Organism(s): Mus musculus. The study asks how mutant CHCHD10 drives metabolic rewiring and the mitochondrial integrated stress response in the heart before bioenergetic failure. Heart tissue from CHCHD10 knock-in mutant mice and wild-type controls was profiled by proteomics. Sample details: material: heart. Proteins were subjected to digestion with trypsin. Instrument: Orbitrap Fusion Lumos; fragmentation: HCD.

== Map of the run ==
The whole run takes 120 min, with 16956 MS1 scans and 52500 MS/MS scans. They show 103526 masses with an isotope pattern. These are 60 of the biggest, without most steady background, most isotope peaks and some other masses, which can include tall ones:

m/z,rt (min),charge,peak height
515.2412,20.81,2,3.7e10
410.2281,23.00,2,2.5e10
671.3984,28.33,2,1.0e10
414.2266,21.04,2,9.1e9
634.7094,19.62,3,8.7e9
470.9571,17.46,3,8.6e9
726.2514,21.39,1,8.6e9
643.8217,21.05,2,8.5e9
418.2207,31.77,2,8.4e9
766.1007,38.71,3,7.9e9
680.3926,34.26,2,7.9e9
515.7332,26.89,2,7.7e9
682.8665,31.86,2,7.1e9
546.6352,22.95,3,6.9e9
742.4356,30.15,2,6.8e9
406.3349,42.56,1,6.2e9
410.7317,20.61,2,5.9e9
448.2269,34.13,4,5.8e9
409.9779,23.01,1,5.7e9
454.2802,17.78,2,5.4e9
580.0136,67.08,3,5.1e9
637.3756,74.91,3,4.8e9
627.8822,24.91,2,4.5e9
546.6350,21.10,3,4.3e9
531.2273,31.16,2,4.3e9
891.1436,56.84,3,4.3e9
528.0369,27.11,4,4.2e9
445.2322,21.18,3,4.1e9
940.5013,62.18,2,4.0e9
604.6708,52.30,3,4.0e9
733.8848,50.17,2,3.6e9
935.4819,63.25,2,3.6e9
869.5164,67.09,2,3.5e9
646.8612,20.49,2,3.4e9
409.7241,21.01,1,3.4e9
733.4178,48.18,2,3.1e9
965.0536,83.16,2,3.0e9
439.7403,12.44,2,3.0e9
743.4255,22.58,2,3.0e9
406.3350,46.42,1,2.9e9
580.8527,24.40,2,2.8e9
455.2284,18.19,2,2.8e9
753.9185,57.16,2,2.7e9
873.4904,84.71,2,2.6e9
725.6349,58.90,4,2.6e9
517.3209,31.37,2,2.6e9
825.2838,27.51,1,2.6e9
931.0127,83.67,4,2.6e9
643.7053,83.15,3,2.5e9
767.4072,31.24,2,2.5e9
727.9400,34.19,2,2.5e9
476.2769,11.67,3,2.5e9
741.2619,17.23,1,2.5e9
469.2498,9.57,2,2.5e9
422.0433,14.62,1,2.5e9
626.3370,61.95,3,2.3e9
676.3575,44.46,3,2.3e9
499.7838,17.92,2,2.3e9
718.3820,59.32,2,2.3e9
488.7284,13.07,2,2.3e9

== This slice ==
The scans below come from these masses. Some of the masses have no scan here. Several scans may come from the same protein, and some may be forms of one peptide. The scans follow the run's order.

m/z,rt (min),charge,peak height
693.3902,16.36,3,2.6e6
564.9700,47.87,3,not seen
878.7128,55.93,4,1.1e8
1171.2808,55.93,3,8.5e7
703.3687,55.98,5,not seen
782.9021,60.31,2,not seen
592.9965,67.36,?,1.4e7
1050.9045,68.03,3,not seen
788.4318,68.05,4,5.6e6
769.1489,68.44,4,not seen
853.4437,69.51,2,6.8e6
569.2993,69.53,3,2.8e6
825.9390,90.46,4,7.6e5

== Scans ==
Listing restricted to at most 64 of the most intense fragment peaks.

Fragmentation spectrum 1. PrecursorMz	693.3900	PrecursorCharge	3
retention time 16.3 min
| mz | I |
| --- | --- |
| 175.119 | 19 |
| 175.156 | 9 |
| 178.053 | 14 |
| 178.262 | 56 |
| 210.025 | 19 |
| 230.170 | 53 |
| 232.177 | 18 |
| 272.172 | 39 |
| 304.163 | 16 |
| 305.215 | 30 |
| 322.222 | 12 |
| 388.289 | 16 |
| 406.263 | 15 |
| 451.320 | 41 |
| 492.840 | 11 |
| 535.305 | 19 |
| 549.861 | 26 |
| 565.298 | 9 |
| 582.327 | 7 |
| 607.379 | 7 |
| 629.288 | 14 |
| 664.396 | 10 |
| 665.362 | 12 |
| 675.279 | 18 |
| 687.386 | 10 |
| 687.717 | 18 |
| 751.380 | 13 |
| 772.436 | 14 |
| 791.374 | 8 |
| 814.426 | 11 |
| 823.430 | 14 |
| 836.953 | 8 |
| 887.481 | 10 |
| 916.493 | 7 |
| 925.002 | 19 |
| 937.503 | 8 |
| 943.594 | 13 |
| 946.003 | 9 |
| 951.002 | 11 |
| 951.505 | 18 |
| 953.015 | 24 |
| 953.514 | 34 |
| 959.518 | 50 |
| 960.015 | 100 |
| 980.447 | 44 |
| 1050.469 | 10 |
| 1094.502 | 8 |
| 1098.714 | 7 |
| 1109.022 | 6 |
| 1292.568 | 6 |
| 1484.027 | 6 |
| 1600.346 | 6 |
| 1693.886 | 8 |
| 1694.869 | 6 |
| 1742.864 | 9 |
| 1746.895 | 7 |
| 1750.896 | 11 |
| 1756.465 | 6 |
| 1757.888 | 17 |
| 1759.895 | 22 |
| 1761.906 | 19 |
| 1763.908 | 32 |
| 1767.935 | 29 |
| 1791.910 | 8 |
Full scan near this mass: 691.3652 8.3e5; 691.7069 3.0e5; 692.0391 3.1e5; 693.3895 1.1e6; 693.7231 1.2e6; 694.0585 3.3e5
Putative peptide: [TMTpro]-TESENDNTK[TMTpro]K[TMTpro]
Est. probability: 99%
Annotated peaks: 980.447 b6, 451.320 y1, 305.215 whole tag, 549.861 y4++, 535.305 b2, 687.717 parent-NH3+++, 406.263 b1, 772.436 y8++, 751.380 b4, 814.426 b9++, 492.840 y3++, 664.396 y6++, 687.386 parent-H2O+++, 1094.502 b7, 836.953 y9++, 1098.714 y4, 607.379 y5++

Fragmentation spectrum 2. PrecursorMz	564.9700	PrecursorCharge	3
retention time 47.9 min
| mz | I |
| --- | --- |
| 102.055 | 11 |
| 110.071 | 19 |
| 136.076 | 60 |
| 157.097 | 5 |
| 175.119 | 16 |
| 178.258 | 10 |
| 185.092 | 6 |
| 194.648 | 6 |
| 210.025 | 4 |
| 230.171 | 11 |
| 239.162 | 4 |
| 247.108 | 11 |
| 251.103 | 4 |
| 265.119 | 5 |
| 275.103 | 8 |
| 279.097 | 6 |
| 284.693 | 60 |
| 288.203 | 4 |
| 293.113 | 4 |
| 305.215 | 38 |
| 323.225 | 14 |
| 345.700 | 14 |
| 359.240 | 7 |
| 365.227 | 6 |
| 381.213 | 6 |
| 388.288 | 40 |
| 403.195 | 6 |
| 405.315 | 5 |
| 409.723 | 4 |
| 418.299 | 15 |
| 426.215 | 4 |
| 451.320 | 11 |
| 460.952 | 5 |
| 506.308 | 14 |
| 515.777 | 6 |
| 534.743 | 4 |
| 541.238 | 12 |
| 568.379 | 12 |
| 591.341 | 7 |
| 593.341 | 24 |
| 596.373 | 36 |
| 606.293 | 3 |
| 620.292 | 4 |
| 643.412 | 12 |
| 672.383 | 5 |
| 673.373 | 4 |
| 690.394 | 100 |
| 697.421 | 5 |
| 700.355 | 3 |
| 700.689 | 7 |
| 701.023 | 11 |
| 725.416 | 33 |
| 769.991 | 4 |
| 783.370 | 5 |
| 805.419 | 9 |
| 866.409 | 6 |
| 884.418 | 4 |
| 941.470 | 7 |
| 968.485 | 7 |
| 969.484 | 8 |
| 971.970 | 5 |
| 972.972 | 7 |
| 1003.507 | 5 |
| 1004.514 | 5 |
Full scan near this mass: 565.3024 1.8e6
Putative peptide: K[TMTpro]YEYDPSFAIR
Est. probability: 99%
Annotated peaks: 690.394 y6, 136.076 imm. Y, 305.215 whole tag, 596.373 b2, 725.416 b3, 593.341 y5, 175.119 y1, 506.308 y4, 345.700 y6++, 568.379 a2, 102.055 imm. E, 805.419 y7, 275.103 internal YE-H2O, 969.484 y8 13C, 968.485 y8, 359.240 y3, 185.092 internal PS, 279.097 internal YD, 403.195 internal PSFA, 697.421 a3, 1004.514 b5 13C, 672.383 y6-H2O, 405.315 a1, 265.119 internal YE-CO, 157.097 internal PS-CO, 1003.507 b5, 673.373 y6-NH3, 293.113 internal YE, 251.103 internal YD-CO, 288.203 y2

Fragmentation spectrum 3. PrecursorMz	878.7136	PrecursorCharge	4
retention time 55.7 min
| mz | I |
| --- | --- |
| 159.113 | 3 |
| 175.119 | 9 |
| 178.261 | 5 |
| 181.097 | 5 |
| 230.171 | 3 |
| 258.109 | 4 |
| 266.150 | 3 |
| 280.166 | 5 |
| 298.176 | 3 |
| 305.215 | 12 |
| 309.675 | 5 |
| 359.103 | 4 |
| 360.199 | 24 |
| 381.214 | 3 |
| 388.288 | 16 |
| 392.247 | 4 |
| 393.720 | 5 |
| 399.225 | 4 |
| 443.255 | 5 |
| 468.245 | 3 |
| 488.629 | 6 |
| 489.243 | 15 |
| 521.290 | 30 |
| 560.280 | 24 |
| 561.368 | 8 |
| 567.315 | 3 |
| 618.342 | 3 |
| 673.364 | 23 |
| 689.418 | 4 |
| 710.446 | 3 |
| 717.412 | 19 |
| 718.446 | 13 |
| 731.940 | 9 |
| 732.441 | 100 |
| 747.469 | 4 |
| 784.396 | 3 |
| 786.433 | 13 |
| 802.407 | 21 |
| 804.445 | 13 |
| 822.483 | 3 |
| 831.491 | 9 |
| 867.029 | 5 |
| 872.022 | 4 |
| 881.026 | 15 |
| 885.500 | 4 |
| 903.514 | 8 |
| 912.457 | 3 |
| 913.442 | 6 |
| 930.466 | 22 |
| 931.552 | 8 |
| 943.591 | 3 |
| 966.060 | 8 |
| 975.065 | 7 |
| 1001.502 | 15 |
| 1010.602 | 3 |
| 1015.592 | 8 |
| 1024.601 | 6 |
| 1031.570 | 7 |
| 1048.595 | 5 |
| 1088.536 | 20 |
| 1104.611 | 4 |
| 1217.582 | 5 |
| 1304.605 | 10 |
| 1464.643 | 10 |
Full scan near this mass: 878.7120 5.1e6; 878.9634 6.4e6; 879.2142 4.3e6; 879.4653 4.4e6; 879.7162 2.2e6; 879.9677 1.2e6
Putative peptide: [TMTpro]-SEPVSVQK[TMTpro]PTVTSVC[Carbamidomethyl]SESAQELAEGQR
Est. probability: 99%
Annotated peaks: 732.441 b8++, 521.290 b2, 360.199 y3, 560.280 y5, 673.364 y6, 930.466 y8, 802.407 y7, 1088.536 y10, 717.412 b4, 489.243 y4, 881.026 b11++, 1001.502 y9, 786.433 b5-H2O, 804.445 b5, 305.215 whole tag, 1464.643 y13, 1304.605 y12, 175.119 y1, 831.491 b10++, 966.060 b13-H2O++, 561.368 internal QK[TMTpro], 931.552 b12++, 1015.592 b14-H2O++, 903.514 b6, 1031.570 b7, 975.065 b13++, 913.442 y8-NH3, 1024.601 b14++, 280.166 internal PTV-H2O, 1217.582 y11, 392.247 b1, 258.109 internal QE, 747.469 internal SVQK[TMTpro], 1104.611 b15++, 689.418 a4, 399.225 internal PTVT, 885.500 b6-H2O, 872.022 b11-H2O++, 943.591 internal PVSVQK[TMTpro], 618.342 b3, 822.483 b10-H2O++, 784.396 y7-H2O, 298.176 internal PTV, 912.457 y8-H2O

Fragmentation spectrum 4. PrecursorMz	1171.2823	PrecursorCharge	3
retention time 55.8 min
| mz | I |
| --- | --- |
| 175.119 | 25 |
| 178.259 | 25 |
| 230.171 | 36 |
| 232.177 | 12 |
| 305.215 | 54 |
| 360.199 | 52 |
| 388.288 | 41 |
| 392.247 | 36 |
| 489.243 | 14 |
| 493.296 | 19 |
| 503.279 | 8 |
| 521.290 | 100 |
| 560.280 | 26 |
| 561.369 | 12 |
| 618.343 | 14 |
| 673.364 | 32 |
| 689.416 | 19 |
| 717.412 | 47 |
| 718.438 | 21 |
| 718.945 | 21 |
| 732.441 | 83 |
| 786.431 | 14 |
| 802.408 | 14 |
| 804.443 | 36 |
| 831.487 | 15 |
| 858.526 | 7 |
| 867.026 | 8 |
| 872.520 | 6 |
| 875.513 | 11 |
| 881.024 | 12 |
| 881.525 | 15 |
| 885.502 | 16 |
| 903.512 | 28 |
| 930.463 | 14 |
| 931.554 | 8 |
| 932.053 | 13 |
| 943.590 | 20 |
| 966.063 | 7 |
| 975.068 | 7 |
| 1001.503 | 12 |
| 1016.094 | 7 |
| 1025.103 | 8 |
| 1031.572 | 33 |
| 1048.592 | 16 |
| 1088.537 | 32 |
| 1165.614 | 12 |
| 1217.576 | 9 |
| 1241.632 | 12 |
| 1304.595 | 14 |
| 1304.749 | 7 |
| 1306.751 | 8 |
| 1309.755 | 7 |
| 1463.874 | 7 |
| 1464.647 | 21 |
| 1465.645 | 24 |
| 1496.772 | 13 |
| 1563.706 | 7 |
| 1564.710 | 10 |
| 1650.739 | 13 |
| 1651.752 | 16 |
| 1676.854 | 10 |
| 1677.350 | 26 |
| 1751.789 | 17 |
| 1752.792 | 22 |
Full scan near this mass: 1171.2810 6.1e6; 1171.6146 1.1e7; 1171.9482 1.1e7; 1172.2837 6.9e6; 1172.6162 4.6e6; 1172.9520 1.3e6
The same neutral mass as scan 3, in a different charge state and at about the same time. The peaks in common include scan 3's y5, y6, y7, y8, y9, y10, y11 and y13.
Putative peptide: [TMTpro]-SEPVSVQK[TMTpro]PTVTSVC[Carbamidomethyl]SESAQELAEGQR
Est. probability: 99%
Annotated peaks: 521.290 b2, 732.441 b8++, 305.215 whole tag, 360.199 y3, 717.412 b4, 804.443 b5, 392.247 b1, 1031.572 b7, 673.364 y6, 1088.537 y10, 903.512 b6, 560.280 y5, 175.119 y1, 1465.645 y13 13C, 1752.792 y16 13C, 1464.647 y13, 943.590 internal PVSVQK[TMTpro], 689.416 a4, 493.296 a2, 1751.789 y16, 1651.752 y15 13C, 885.502 b6-H2O, 881.525 b11++ 13C, 831.487 b10++, 786.431 b5-H2O, 930.463 y8, 802.408 y7, 618.343 b3, 489.243 y4, 932.053 b12++ 13C, 1650.739 y15, 1165.614 parent-NH3+++, 1001.503 y9, 561.369 internal QK[TMTpro], 881.024 b11++, 875.513 a6, 1564.710 y14 13C, 1217.576 y11, 931.554 b12++, 503.279 b2-H2O, 975.068 b13++, 966.063 b13-H2O++, 1016.094 b14-NH3++, 1563.706 y14, 1463.874 b8, 872.520 b11-NH3++

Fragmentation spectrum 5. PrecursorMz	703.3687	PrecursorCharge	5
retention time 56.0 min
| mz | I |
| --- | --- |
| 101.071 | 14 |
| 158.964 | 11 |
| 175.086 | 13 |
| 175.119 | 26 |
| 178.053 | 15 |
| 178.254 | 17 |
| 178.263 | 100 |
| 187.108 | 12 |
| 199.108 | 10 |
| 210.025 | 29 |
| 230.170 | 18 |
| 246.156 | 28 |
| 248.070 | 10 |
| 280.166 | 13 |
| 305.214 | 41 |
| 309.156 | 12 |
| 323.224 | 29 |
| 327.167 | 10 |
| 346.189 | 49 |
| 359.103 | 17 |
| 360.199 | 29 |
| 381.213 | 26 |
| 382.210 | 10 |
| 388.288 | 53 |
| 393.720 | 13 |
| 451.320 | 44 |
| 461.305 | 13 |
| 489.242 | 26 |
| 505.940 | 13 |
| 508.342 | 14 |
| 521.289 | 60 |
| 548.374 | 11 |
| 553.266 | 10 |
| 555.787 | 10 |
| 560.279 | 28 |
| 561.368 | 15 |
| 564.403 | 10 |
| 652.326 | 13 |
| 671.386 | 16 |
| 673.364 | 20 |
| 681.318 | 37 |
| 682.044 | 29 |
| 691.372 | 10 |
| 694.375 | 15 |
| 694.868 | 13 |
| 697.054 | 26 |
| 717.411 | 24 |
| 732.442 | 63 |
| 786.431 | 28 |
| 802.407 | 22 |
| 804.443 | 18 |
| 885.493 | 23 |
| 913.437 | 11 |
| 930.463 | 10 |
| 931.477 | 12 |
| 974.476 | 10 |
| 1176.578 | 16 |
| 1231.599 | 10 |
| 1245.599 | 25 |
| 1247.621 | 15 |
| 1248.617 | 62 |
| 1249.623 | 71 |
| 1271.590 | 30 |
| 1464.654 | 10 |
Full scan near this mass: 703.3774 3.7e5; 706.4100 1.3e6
Putative peptide: [TMTpro]-SEPVSVQK[TMTpro]PTVTSVC[Carbamidomethyl]SESAQELAEGQR via the M+1 peak
Est. probability: 85%
Alternatives: anything else [15%]
Annotated peaks: 732.442 b8++, 521.289 b2, 305.214 whole tag, 360.199 y3, 560.279 y5, 786.431 b5-H2O, 175.119 y1, 489.242 y4, 717.411 b4, 885.493 b6-H2O, 802.407 y7, 673.364 y6, 804.443 b5, 101.071 imm. Q, 913.437 y8-NH3, 930.463 y8

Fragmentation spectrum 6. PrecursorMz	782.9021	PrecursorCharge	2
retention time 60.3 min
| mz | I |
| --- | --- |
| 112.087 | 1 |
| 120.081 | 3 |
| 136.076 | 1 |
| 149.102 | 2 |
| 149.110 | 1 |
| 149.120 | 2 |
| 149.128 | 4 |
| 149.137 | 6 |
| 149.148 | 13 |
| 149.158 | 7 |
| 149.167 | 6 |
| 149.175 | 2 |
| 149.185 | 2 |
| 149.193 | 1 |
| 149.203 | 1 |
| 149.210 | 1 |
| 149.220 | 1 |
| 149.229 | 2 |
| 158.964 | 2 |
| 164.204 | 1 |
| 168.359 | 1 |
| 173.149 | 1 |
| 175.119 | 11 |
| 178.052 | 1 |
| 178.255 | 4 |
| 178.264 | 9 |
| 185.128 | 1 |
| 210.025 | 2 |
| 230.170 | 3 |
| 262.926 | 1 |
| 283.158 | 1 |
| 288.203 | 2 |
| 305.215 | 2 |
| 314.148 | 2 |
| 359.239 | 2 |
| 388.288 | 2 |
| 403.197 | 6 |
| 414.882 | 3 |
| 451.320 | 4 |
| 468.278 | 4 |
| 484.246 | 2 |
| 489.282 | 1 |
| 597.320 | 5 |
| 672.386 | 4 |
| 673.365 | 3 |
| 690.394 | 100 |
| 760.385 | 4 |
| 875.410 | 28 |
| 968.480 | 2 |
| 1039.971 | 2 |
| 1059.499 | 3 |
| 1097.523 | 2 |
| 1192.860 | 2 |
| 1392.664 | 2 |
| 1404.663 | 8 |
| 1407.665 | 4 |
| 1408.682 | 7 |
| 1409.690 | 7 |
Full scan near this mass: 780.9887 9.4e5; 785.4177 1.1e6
Compared with scan 2, this peptide measures about 128.10 Da lighter. The peaks in common include that scan's y1, y2, y3, y6 and y8. Moved by the same mass: scan 2's b2 to 468.278 (b1 here), b3 to 597.320 (b2 here), b5 to 875.410 (b4 here).
Putative peptide: [TMTpro]-YEYDPSFAIR
Est. probability: 99%
Annotated peaks: 690.394 y6, 875.410 b4, 175.119 y1, 403.197 internal PSFA, 597.320 b2, 760.385 b3, 468.278 b1, 672.386 y6-H2O, 1059.499 b6, 120.081 imm. F, 673.365 y6-NH3, 305.215 whole tag, 1097.523 y9, 288.203 y2, 359.239 y3, 968.480 y8, 489.282 y4-NH3, 136.076 imm. Y, 185.128 internal AI, 112.087 imm. R-NH3

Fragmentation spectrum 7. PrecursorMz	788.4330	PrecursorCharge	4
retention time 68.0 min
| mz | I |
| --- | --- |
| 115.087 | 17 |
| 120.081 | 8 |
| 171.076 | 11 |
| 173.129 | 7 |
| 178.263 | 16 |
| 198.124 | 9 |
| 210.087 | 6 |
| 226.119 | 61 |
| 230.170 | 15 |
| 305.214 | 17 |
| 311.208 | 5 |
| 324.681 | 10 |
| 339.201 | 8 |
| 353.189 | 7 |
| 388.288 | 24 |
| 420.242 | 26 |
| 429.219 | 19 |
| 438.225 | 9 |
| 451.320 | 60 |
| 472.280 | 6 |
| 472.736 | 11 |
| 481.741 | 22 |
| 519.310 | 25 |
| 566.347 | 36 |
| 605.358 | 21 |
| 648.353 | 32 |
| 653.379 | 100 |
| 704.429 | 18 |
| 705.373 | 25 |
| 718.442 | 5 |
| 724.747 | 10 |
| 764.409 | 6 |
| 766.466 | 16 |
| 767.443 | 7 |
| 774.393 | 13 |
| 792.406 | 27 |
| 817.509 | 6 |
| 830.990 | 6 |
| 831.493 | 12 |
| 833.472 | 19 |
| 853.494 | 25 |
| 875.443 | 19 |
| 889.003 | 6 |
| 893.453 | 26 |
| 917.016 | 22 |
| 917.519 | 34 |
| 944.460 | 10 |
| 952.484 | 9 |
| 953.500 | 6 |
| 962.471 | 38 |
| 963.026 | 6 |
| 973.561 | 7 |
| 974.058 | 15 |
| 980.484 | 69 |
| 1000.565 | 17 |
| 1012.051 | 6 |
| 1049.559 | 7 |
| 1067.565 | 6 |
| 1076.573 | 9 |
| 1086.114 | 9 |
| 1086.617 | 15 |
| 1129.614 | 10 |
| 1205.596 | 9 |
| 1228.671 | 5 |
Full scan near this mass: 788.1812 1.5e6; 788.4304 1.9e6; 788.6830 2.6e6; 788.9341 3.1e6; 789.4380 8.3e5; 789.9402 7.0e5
Putative peptide: [TMTpro]-DVEGSTSPQIGDK[TMTpro]VEFSISDK[TMTpro]
Est. probability: 99%
Annotated peaks: 653.379 y3, 980.484 b7, 226.119 internal PQ, 451.320 y1, 962.471 b7-H2O, 566.347 y2, 917.519 y11++ 13C, 648.353 b3, 792.406 b5, 420.242 b1, 893.453 b6, 519.310 b2, 705.373 b4, 853.494 y5, 917.016 y11++, 605.358 internal GDK[TMTpro], 875.443 b6-H2O, 704.429 internal GDK[TMTpro]V, 305.214 whole tag, 1000.565 y6, 766.466 y4, 1086.617 y14++ 13C, 974.058 y12++ 13C, 774.393 b5-H2O, 1129.614 y7, 952.484 a7, 1205.596 b9, 1086.114 y14++, 198.124 internal PQ-CO, 120.081 imm. F, 339.201 internal PQI, 973.561 y12++, 1067.565 b15-NH3++, 953.500 b13-NH3++, 764.409 a5, 830.990 y9++, 718.442 internal IGDK[TMTpro], 1228.671 y8

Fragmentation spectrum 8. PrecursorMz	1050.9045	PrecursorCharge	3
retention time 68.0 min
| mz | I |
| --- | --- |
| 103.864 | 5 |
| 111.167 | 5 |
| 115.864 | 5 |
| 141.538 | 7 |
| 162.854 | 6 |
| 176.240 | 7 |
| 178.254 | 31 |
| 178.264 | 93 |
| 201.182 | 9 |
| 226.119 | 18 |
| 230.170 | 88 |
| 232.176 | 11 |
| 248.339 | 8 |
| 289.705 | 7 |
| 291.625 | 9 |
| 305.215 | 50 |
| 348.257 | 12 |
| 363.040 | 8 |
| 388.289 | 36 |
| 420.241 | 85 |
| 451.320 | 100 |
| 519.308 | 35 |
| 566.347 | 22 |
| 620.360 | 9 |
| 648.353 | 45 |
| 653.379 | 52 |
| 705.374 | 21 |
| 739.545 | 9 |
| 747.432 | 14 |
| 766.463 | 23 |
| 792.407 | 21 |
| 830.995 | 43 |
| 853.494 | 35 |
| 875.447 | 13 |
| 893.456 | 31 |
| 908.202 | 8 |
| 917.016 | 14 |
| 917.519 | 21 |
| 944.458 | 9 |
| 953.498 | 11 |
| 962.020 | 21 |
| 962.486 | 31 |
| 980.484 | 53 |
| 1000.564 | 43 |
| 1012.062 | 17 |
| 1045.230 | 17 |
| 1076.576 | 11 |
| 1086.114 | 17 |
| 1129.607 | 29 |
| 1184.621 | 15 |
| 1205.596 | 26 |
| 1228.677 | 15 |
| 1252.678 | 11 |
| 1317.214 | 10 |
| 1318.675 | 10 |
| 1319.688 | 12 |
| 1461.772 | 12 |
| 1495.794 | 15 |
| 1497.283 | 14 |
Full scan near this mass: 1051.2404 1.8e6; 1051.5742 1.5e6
The same neutral mass as scan 7, in a different charge state and at about the same time. Shared peaks include that scan's y4, y5, y6, y7, y8, y9++, y11++ and y14++.
Putative peptide: [TMTpro]-DVEGSTSPQIGDK[TMTpro]VEFSISDK[TMTpro]
Est. probability: 99%
Annotated peaks: 451.320 y1, 420.241 b1, 980.484 b7, 653.379 y3, 305.215 whole tag, 648.353 b3, 830.995 y9++, 1000.564 y6, 519.308 b2, 853.494 y5, 893.456 b6, 1129.607 y7, 1205.596 b9, 766.463 y4, 566.347 y2, 705.374 b4, 792.407 b5, 962.020 b13++, 917.519 y11++ 13C, 226.119 internal PQ, 1086.114 y14++, 1045.230 parent-NH3+++, 1228.677 y8, 1184.621 b17-NH3++, 917.016 y11++, 875.447 b6-H2O, 1319.688 b10 13C, 953.498 b13-NH3++, 1318.675 b10, 620.360 a3

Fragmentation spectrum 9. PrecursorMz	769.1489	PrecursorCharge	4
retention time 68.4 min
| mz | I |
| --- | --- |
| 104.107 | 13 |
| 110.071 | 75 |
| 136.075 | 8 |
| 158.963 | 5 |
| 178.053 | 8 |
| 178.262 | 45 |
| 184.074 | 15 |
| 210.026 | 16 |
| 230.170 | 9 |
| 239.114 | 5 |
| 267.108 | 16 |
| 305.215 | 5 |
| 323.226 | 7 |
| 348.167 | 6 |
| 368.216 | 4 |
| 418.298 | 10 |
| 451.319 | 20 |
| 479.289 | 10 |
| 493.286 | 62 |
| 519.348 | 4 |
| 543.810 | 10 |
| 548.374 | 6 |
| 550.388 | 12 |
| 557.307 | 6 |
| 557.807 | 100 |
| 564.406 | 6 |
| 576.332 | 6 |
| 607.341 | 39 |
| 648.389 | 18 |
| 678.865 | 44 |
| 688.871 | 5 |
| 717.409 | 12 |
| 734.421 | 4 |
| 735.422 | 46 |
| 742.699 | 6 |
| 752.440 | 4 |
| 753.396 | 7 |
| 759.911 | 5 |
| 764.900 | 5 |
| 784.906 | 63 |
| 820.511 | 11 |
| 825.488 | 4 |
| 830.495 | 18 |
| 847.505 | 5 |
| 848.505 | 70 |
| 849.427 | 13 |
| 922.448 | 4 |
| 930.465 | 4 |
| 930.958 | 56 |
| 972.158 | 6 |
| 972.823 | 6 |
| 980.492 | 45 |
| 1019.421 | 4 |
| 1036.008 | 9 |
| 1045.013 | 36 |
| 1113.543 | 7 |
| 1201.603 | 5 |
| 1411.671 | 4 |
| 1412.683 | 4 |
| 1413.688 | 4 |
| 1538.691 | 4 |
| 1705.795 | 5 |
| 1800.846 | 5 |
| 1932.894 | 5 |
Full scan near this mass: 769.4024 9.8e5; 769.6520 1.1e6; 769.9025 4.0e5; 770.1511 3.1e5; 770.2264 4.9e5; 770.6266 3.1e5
Putative peptide: [TMTpro]-LTESLHEVYEPDWYGREDVK[TMTpro]
Est. probability: 99%
Annotated peaks: 557.807 b7++, 110.071 imm. H, 848.505 b5, 784.906 y10++, 493.286 b6++, 930.958 y12++, 735.422 b4, 980.492 y13++, 678.865 y8++, 607.341 b8++, 1045.013 y14++, 451.319 y1, 830.495 b5-H2O, 648.389 b3, 267.108 internal HE, 849.427 y11++, 550.388 y2, 717.409 b4-H2O, 820.511 a5, 418.298 b1, 1036.008 y14-H2O++, 136.075 imm. Y, 1113.543 y15++, 753.396 b10++, 742.699 y15+++, 305.215 whole tag, 764.900 parent-NH3++++, 239.114 internal HE-CO, 688.871 b9++, 519.348 b2, 922.448 y12-NH3++

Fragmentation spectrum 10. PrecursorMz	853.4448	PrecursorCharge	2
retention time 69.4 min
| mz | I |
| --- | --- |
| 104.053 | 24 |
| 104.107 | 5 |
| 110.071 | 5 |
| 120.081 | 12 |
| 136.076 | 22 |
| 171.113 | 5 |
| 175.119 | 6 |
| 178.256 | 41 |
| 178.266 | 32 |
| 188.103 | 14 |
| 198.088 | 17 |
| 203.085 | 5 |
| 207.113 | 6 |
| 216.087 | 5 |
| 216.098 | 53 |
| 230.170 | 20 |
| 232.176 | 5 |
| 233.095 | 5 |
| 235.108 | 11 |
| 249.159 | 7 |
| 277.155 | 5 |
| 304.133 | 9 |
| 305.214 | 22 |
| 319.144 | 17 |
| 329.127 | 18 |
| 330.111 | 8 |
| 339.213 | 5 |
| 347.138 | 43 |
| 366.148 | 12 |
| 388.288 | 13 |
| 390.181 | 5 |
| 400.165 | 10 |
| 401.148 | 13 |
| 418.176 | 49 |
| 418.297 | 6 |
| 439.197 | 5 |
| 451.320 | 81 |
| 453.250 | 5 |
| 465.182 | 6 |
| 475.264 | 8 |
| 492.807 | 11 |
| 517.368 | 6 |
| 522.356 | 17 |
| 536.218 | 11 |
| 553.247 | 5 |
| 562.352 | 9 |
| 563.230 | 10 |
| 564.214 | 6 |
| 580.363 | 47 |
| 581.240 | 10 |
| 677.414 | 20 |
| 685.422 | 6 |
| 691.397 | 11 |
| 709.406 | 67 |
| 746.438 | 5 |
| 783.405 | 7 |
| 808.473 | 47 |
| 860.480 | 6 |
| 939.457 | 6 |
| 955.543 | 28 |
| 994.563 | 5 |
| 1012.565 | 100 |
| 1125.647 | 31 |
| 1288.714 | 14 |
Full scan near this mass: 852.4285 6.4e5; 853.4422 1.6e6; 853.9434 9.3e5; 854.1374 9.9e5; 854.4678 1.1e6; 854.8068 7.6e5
Putative peptide: NTMAYIGFVEEK[TMTpro]
Est. probability: 99%
Annotated peaks: 1012.565 y6, 451.320 y1, 709.406 y3, 216.098 b2, 418.176 b4, 580.363 y2, 808.473 y4, 347.138 b3, 1125.647 y7, 955.543 y5, 104.053 imm. M, 305.214 whole tag, 136.076 imm. Y, 329.127 b3-H2O, 319.144 a3, 198.088 b2-H2O, 1288.714 y8, 188.103 a2, 401.148 b4-NH3, 120.081 imm. F, 366.148 internal MAY, 691.397 y3-H2O, 235.108 internal AY, 581.240 b5, 563.230 b5-H2O, 400.165 b4-H2O, 304.133 internal TMA, 562.352 y2-H2O, 330.111 b3-NH3, 249.159 internal YI-CO, 564.214 b5-NH3, 207.113 internal AY-CO, 233.095 internal TM, 994.563 y6-H2O, 203.085 internal MA, 553.247 a5, 277.155 internal YI, 390.181 a4, 171.113 internal IG

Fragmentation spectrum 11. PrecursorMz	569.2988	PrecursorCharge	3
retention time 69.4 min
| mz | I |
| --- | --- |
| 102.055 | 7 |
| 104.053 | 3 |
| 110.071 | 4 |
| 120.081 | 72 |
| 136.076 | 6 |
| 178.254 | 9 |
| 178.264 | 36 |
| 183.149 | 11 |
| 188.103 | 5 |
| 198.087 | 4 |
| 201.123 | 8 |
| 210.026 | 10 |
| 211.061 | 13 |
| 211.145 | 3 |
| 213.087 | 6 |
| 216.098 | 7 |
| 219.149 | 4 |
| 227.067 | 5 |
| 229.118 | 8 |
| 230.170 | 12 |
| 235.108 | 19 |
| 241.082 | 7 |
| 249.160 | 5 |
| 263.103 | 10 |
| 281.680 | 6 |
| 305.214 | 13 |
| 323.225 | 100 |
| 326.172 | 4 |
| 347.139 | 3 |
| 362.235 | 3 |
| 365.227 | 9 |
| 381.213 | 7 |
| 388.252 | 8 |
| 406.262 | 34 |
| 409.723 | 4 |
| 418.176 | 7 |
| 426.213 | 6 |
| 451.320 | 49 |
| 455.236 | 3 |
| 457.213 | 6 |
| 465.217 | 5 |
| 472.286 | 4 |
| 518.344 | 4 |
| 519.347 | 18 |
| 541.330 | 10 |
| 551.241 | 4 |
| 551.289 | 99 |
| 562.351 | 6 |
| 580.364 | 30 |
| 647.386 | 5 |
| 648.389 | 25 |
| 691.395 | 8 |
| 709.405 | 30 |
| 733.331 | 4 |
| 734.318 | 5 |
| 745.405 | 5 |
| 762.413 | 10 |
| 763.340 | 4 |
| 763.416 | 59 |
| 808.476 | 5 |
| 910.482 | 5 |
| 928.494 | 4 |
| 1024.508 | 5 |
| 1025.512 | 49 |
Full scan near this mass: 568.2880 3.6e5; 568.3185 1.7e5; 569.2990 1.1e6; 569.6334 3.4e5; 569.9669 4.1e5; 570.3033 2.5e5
The same neutral mass as scan 10, in a different charge state and at about the same time. Shared peaks include scan 10's b2, b3, b4, y1, y2, y3 and y4.
Putative peptide: NTMAYIGFVEEK[TMTpro]
Est. probability: 99%
Annotated peaks: 120.081 imm. F, 451.320 y1, 709.405 y3, 580.364 y2, 305.214 whole tag, 691.395 y3-H2O, 418.176 b4, 216.098 b2, 102.055 imm. E, 281.680 y2-H2O++, 136.076 imm. Y, 562.351 y2-H2O, 734.318 b7-NH3, 188.103 a2, 808.476 y4, 733.331 b7-H2O, 198.087 b2-H2O, 347.139 b3, 104.053 imm. M

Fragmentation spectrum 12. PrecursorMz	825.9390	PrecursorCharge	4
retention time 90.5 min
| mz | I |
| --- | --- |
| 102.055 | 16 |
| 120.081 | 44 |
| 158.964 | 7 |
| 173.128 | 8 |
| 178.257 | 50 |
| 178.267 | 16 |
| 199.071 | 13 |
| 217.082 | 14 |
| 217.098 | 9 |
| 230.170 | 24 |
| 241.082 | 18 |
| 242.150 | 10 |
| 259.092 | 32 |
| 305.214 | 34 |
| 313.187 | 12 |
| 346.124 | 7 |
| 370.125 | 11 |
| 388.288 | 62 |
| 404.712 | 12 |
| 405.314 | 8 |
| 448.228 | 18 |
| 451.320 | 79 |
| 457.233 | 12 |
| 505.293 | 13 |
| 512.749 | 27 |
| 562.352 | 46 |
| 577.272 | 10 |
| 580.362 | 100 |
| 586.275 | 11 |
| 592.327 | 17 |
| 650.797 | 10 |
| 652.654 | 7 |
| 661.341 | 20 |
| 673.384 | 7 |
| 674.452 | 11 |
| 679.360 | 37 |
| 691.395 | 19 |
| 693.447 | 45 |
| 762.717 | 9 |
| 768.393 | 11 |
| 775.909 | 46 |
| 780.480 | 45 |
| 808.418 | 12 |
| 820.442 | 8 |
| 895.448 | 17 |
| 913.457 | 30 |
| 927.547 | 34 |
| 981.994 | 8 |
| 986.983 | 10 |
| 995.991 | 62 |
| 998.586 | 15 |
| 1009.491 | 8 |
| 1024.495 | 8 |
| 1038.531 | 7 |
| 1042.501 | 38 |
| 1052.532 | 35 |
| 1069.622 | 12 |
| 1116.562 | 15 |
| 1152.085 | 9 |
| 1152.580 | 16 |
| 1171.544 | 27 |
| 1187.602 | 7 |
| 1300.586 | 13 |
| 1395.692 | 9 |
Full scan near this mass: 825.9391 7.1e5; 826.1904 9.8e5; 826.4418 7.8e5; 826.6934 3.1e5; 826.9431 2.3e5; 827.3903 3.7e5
Putative peptide: [TMTpro]-AESSFSEEEEEK[TMTpro]LQAAFSLEK[TMTpro]
Est. probability: 99%
Annotated peaks: 580.362 y2, 451.320 y1, 995.991 b12++, 562.352 y2-H2O, 693.447 y3, 780.480 y4, 120.081 imm. F, 1042.501 b7, 679.360 b4, 1052.532 b13++, 305.214 whole tag, 927.547 y5, 259.092 internal EE, 913.457 b6, 1171.544 b8, 661.341 b4-H2O, 691.395 internal EEK[TMTpro], 241.082 internal EE-H2O, 895.448 b6-H2O, 592.327 b3, 102.055 imm. E, 1152.580 b15++ 13C, 998.586 y6, 1116.562 b14++, 217.082 internal ES, 199.071 internal ES-H2O, 1300.586 b9, 505.293 b2, 808.418 b5-H2O, 1069.622 y7, 313.187 internal LQA, 674.452 internal K[TMTpro]LQ, 986.983 b12-H2O++, 242.150 internal LQ, 1152.085 b15++, 1024.495 b7-H2O, 820.442 internal EEEK[TMTpro], 346.124 internal SEE, 1187.602 b16++, 673.384 internal EEK[TMTpro]-H2O

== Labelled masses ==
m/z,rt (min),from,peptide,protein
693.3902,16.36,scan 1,[TMTpro]-TESENDNTK[TMTpro]K[TMTpro],Pdlim5
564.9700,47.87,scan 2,K[TMTpro]YEYDPSFAIR,Nt5dc3
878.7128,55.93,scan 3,[TMTpro]-SEPVSVQK[TMTpro]PTVTSVC[Carbamidomethyl]SESAQELAEGQR,a variant or close relative of Pdlim5
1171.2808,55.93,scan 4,[TMTpro]-SEPVSVQK[TMTpro]PTVTSVC[Carbamidomethyl]SESAQELAEGQR,a variant or close relative of Pdlim5
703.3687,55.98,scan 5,[TMTpro]-SEPVSVQK[TMTpro]PTVTSVC[Carbamidomethyl]SESAQELAEGQR via the M+1 peak,a variant or close relative of Pdlim5
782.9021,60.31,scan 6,[TMTpro]-YEYDPSFAIR,Nt5dc3
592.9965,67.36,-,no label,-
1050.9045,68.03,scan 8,[TMTpro]-DVEGSTSPQIGDK[TMTpro]VEFSISDK[TMTpro],Csde1
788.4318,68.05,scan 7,[TMTpro]-DVEGSTSPQIGDK[TMTpro]VEFSISDK[TMTpro],Csde1
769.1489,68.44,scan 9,[TMTpro]-LTESLHEVYEPDWYGREDVK[TMTpro],Amph
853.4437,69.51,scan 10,NTMAYIGFVEEK[TMTpro],Pdlim5
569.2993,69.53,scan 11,NTMAYIGFVEEK[TMTpro],Pdlim5
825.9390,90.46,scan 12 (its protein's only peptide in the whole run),[TMTpro]-AESSFSEEEEEK[TMTpro]LQAAFSLEK[TMTpro],Commd10 (rests on one peptide)

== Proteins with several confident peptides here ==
- Scans 1, 3, 4, 5, 10 and 11: 3 peptides of PDZ and LIM domain protein 5 (Pdlim5, Q8CI51) or of its close relatives.
- Scans 2 and 6: 2 peptides of 5'-nucleotidase domain-containing protein 3 (Nt5dc3, Q3UHB1). These scans cover residues 136-146 of its 546 residues.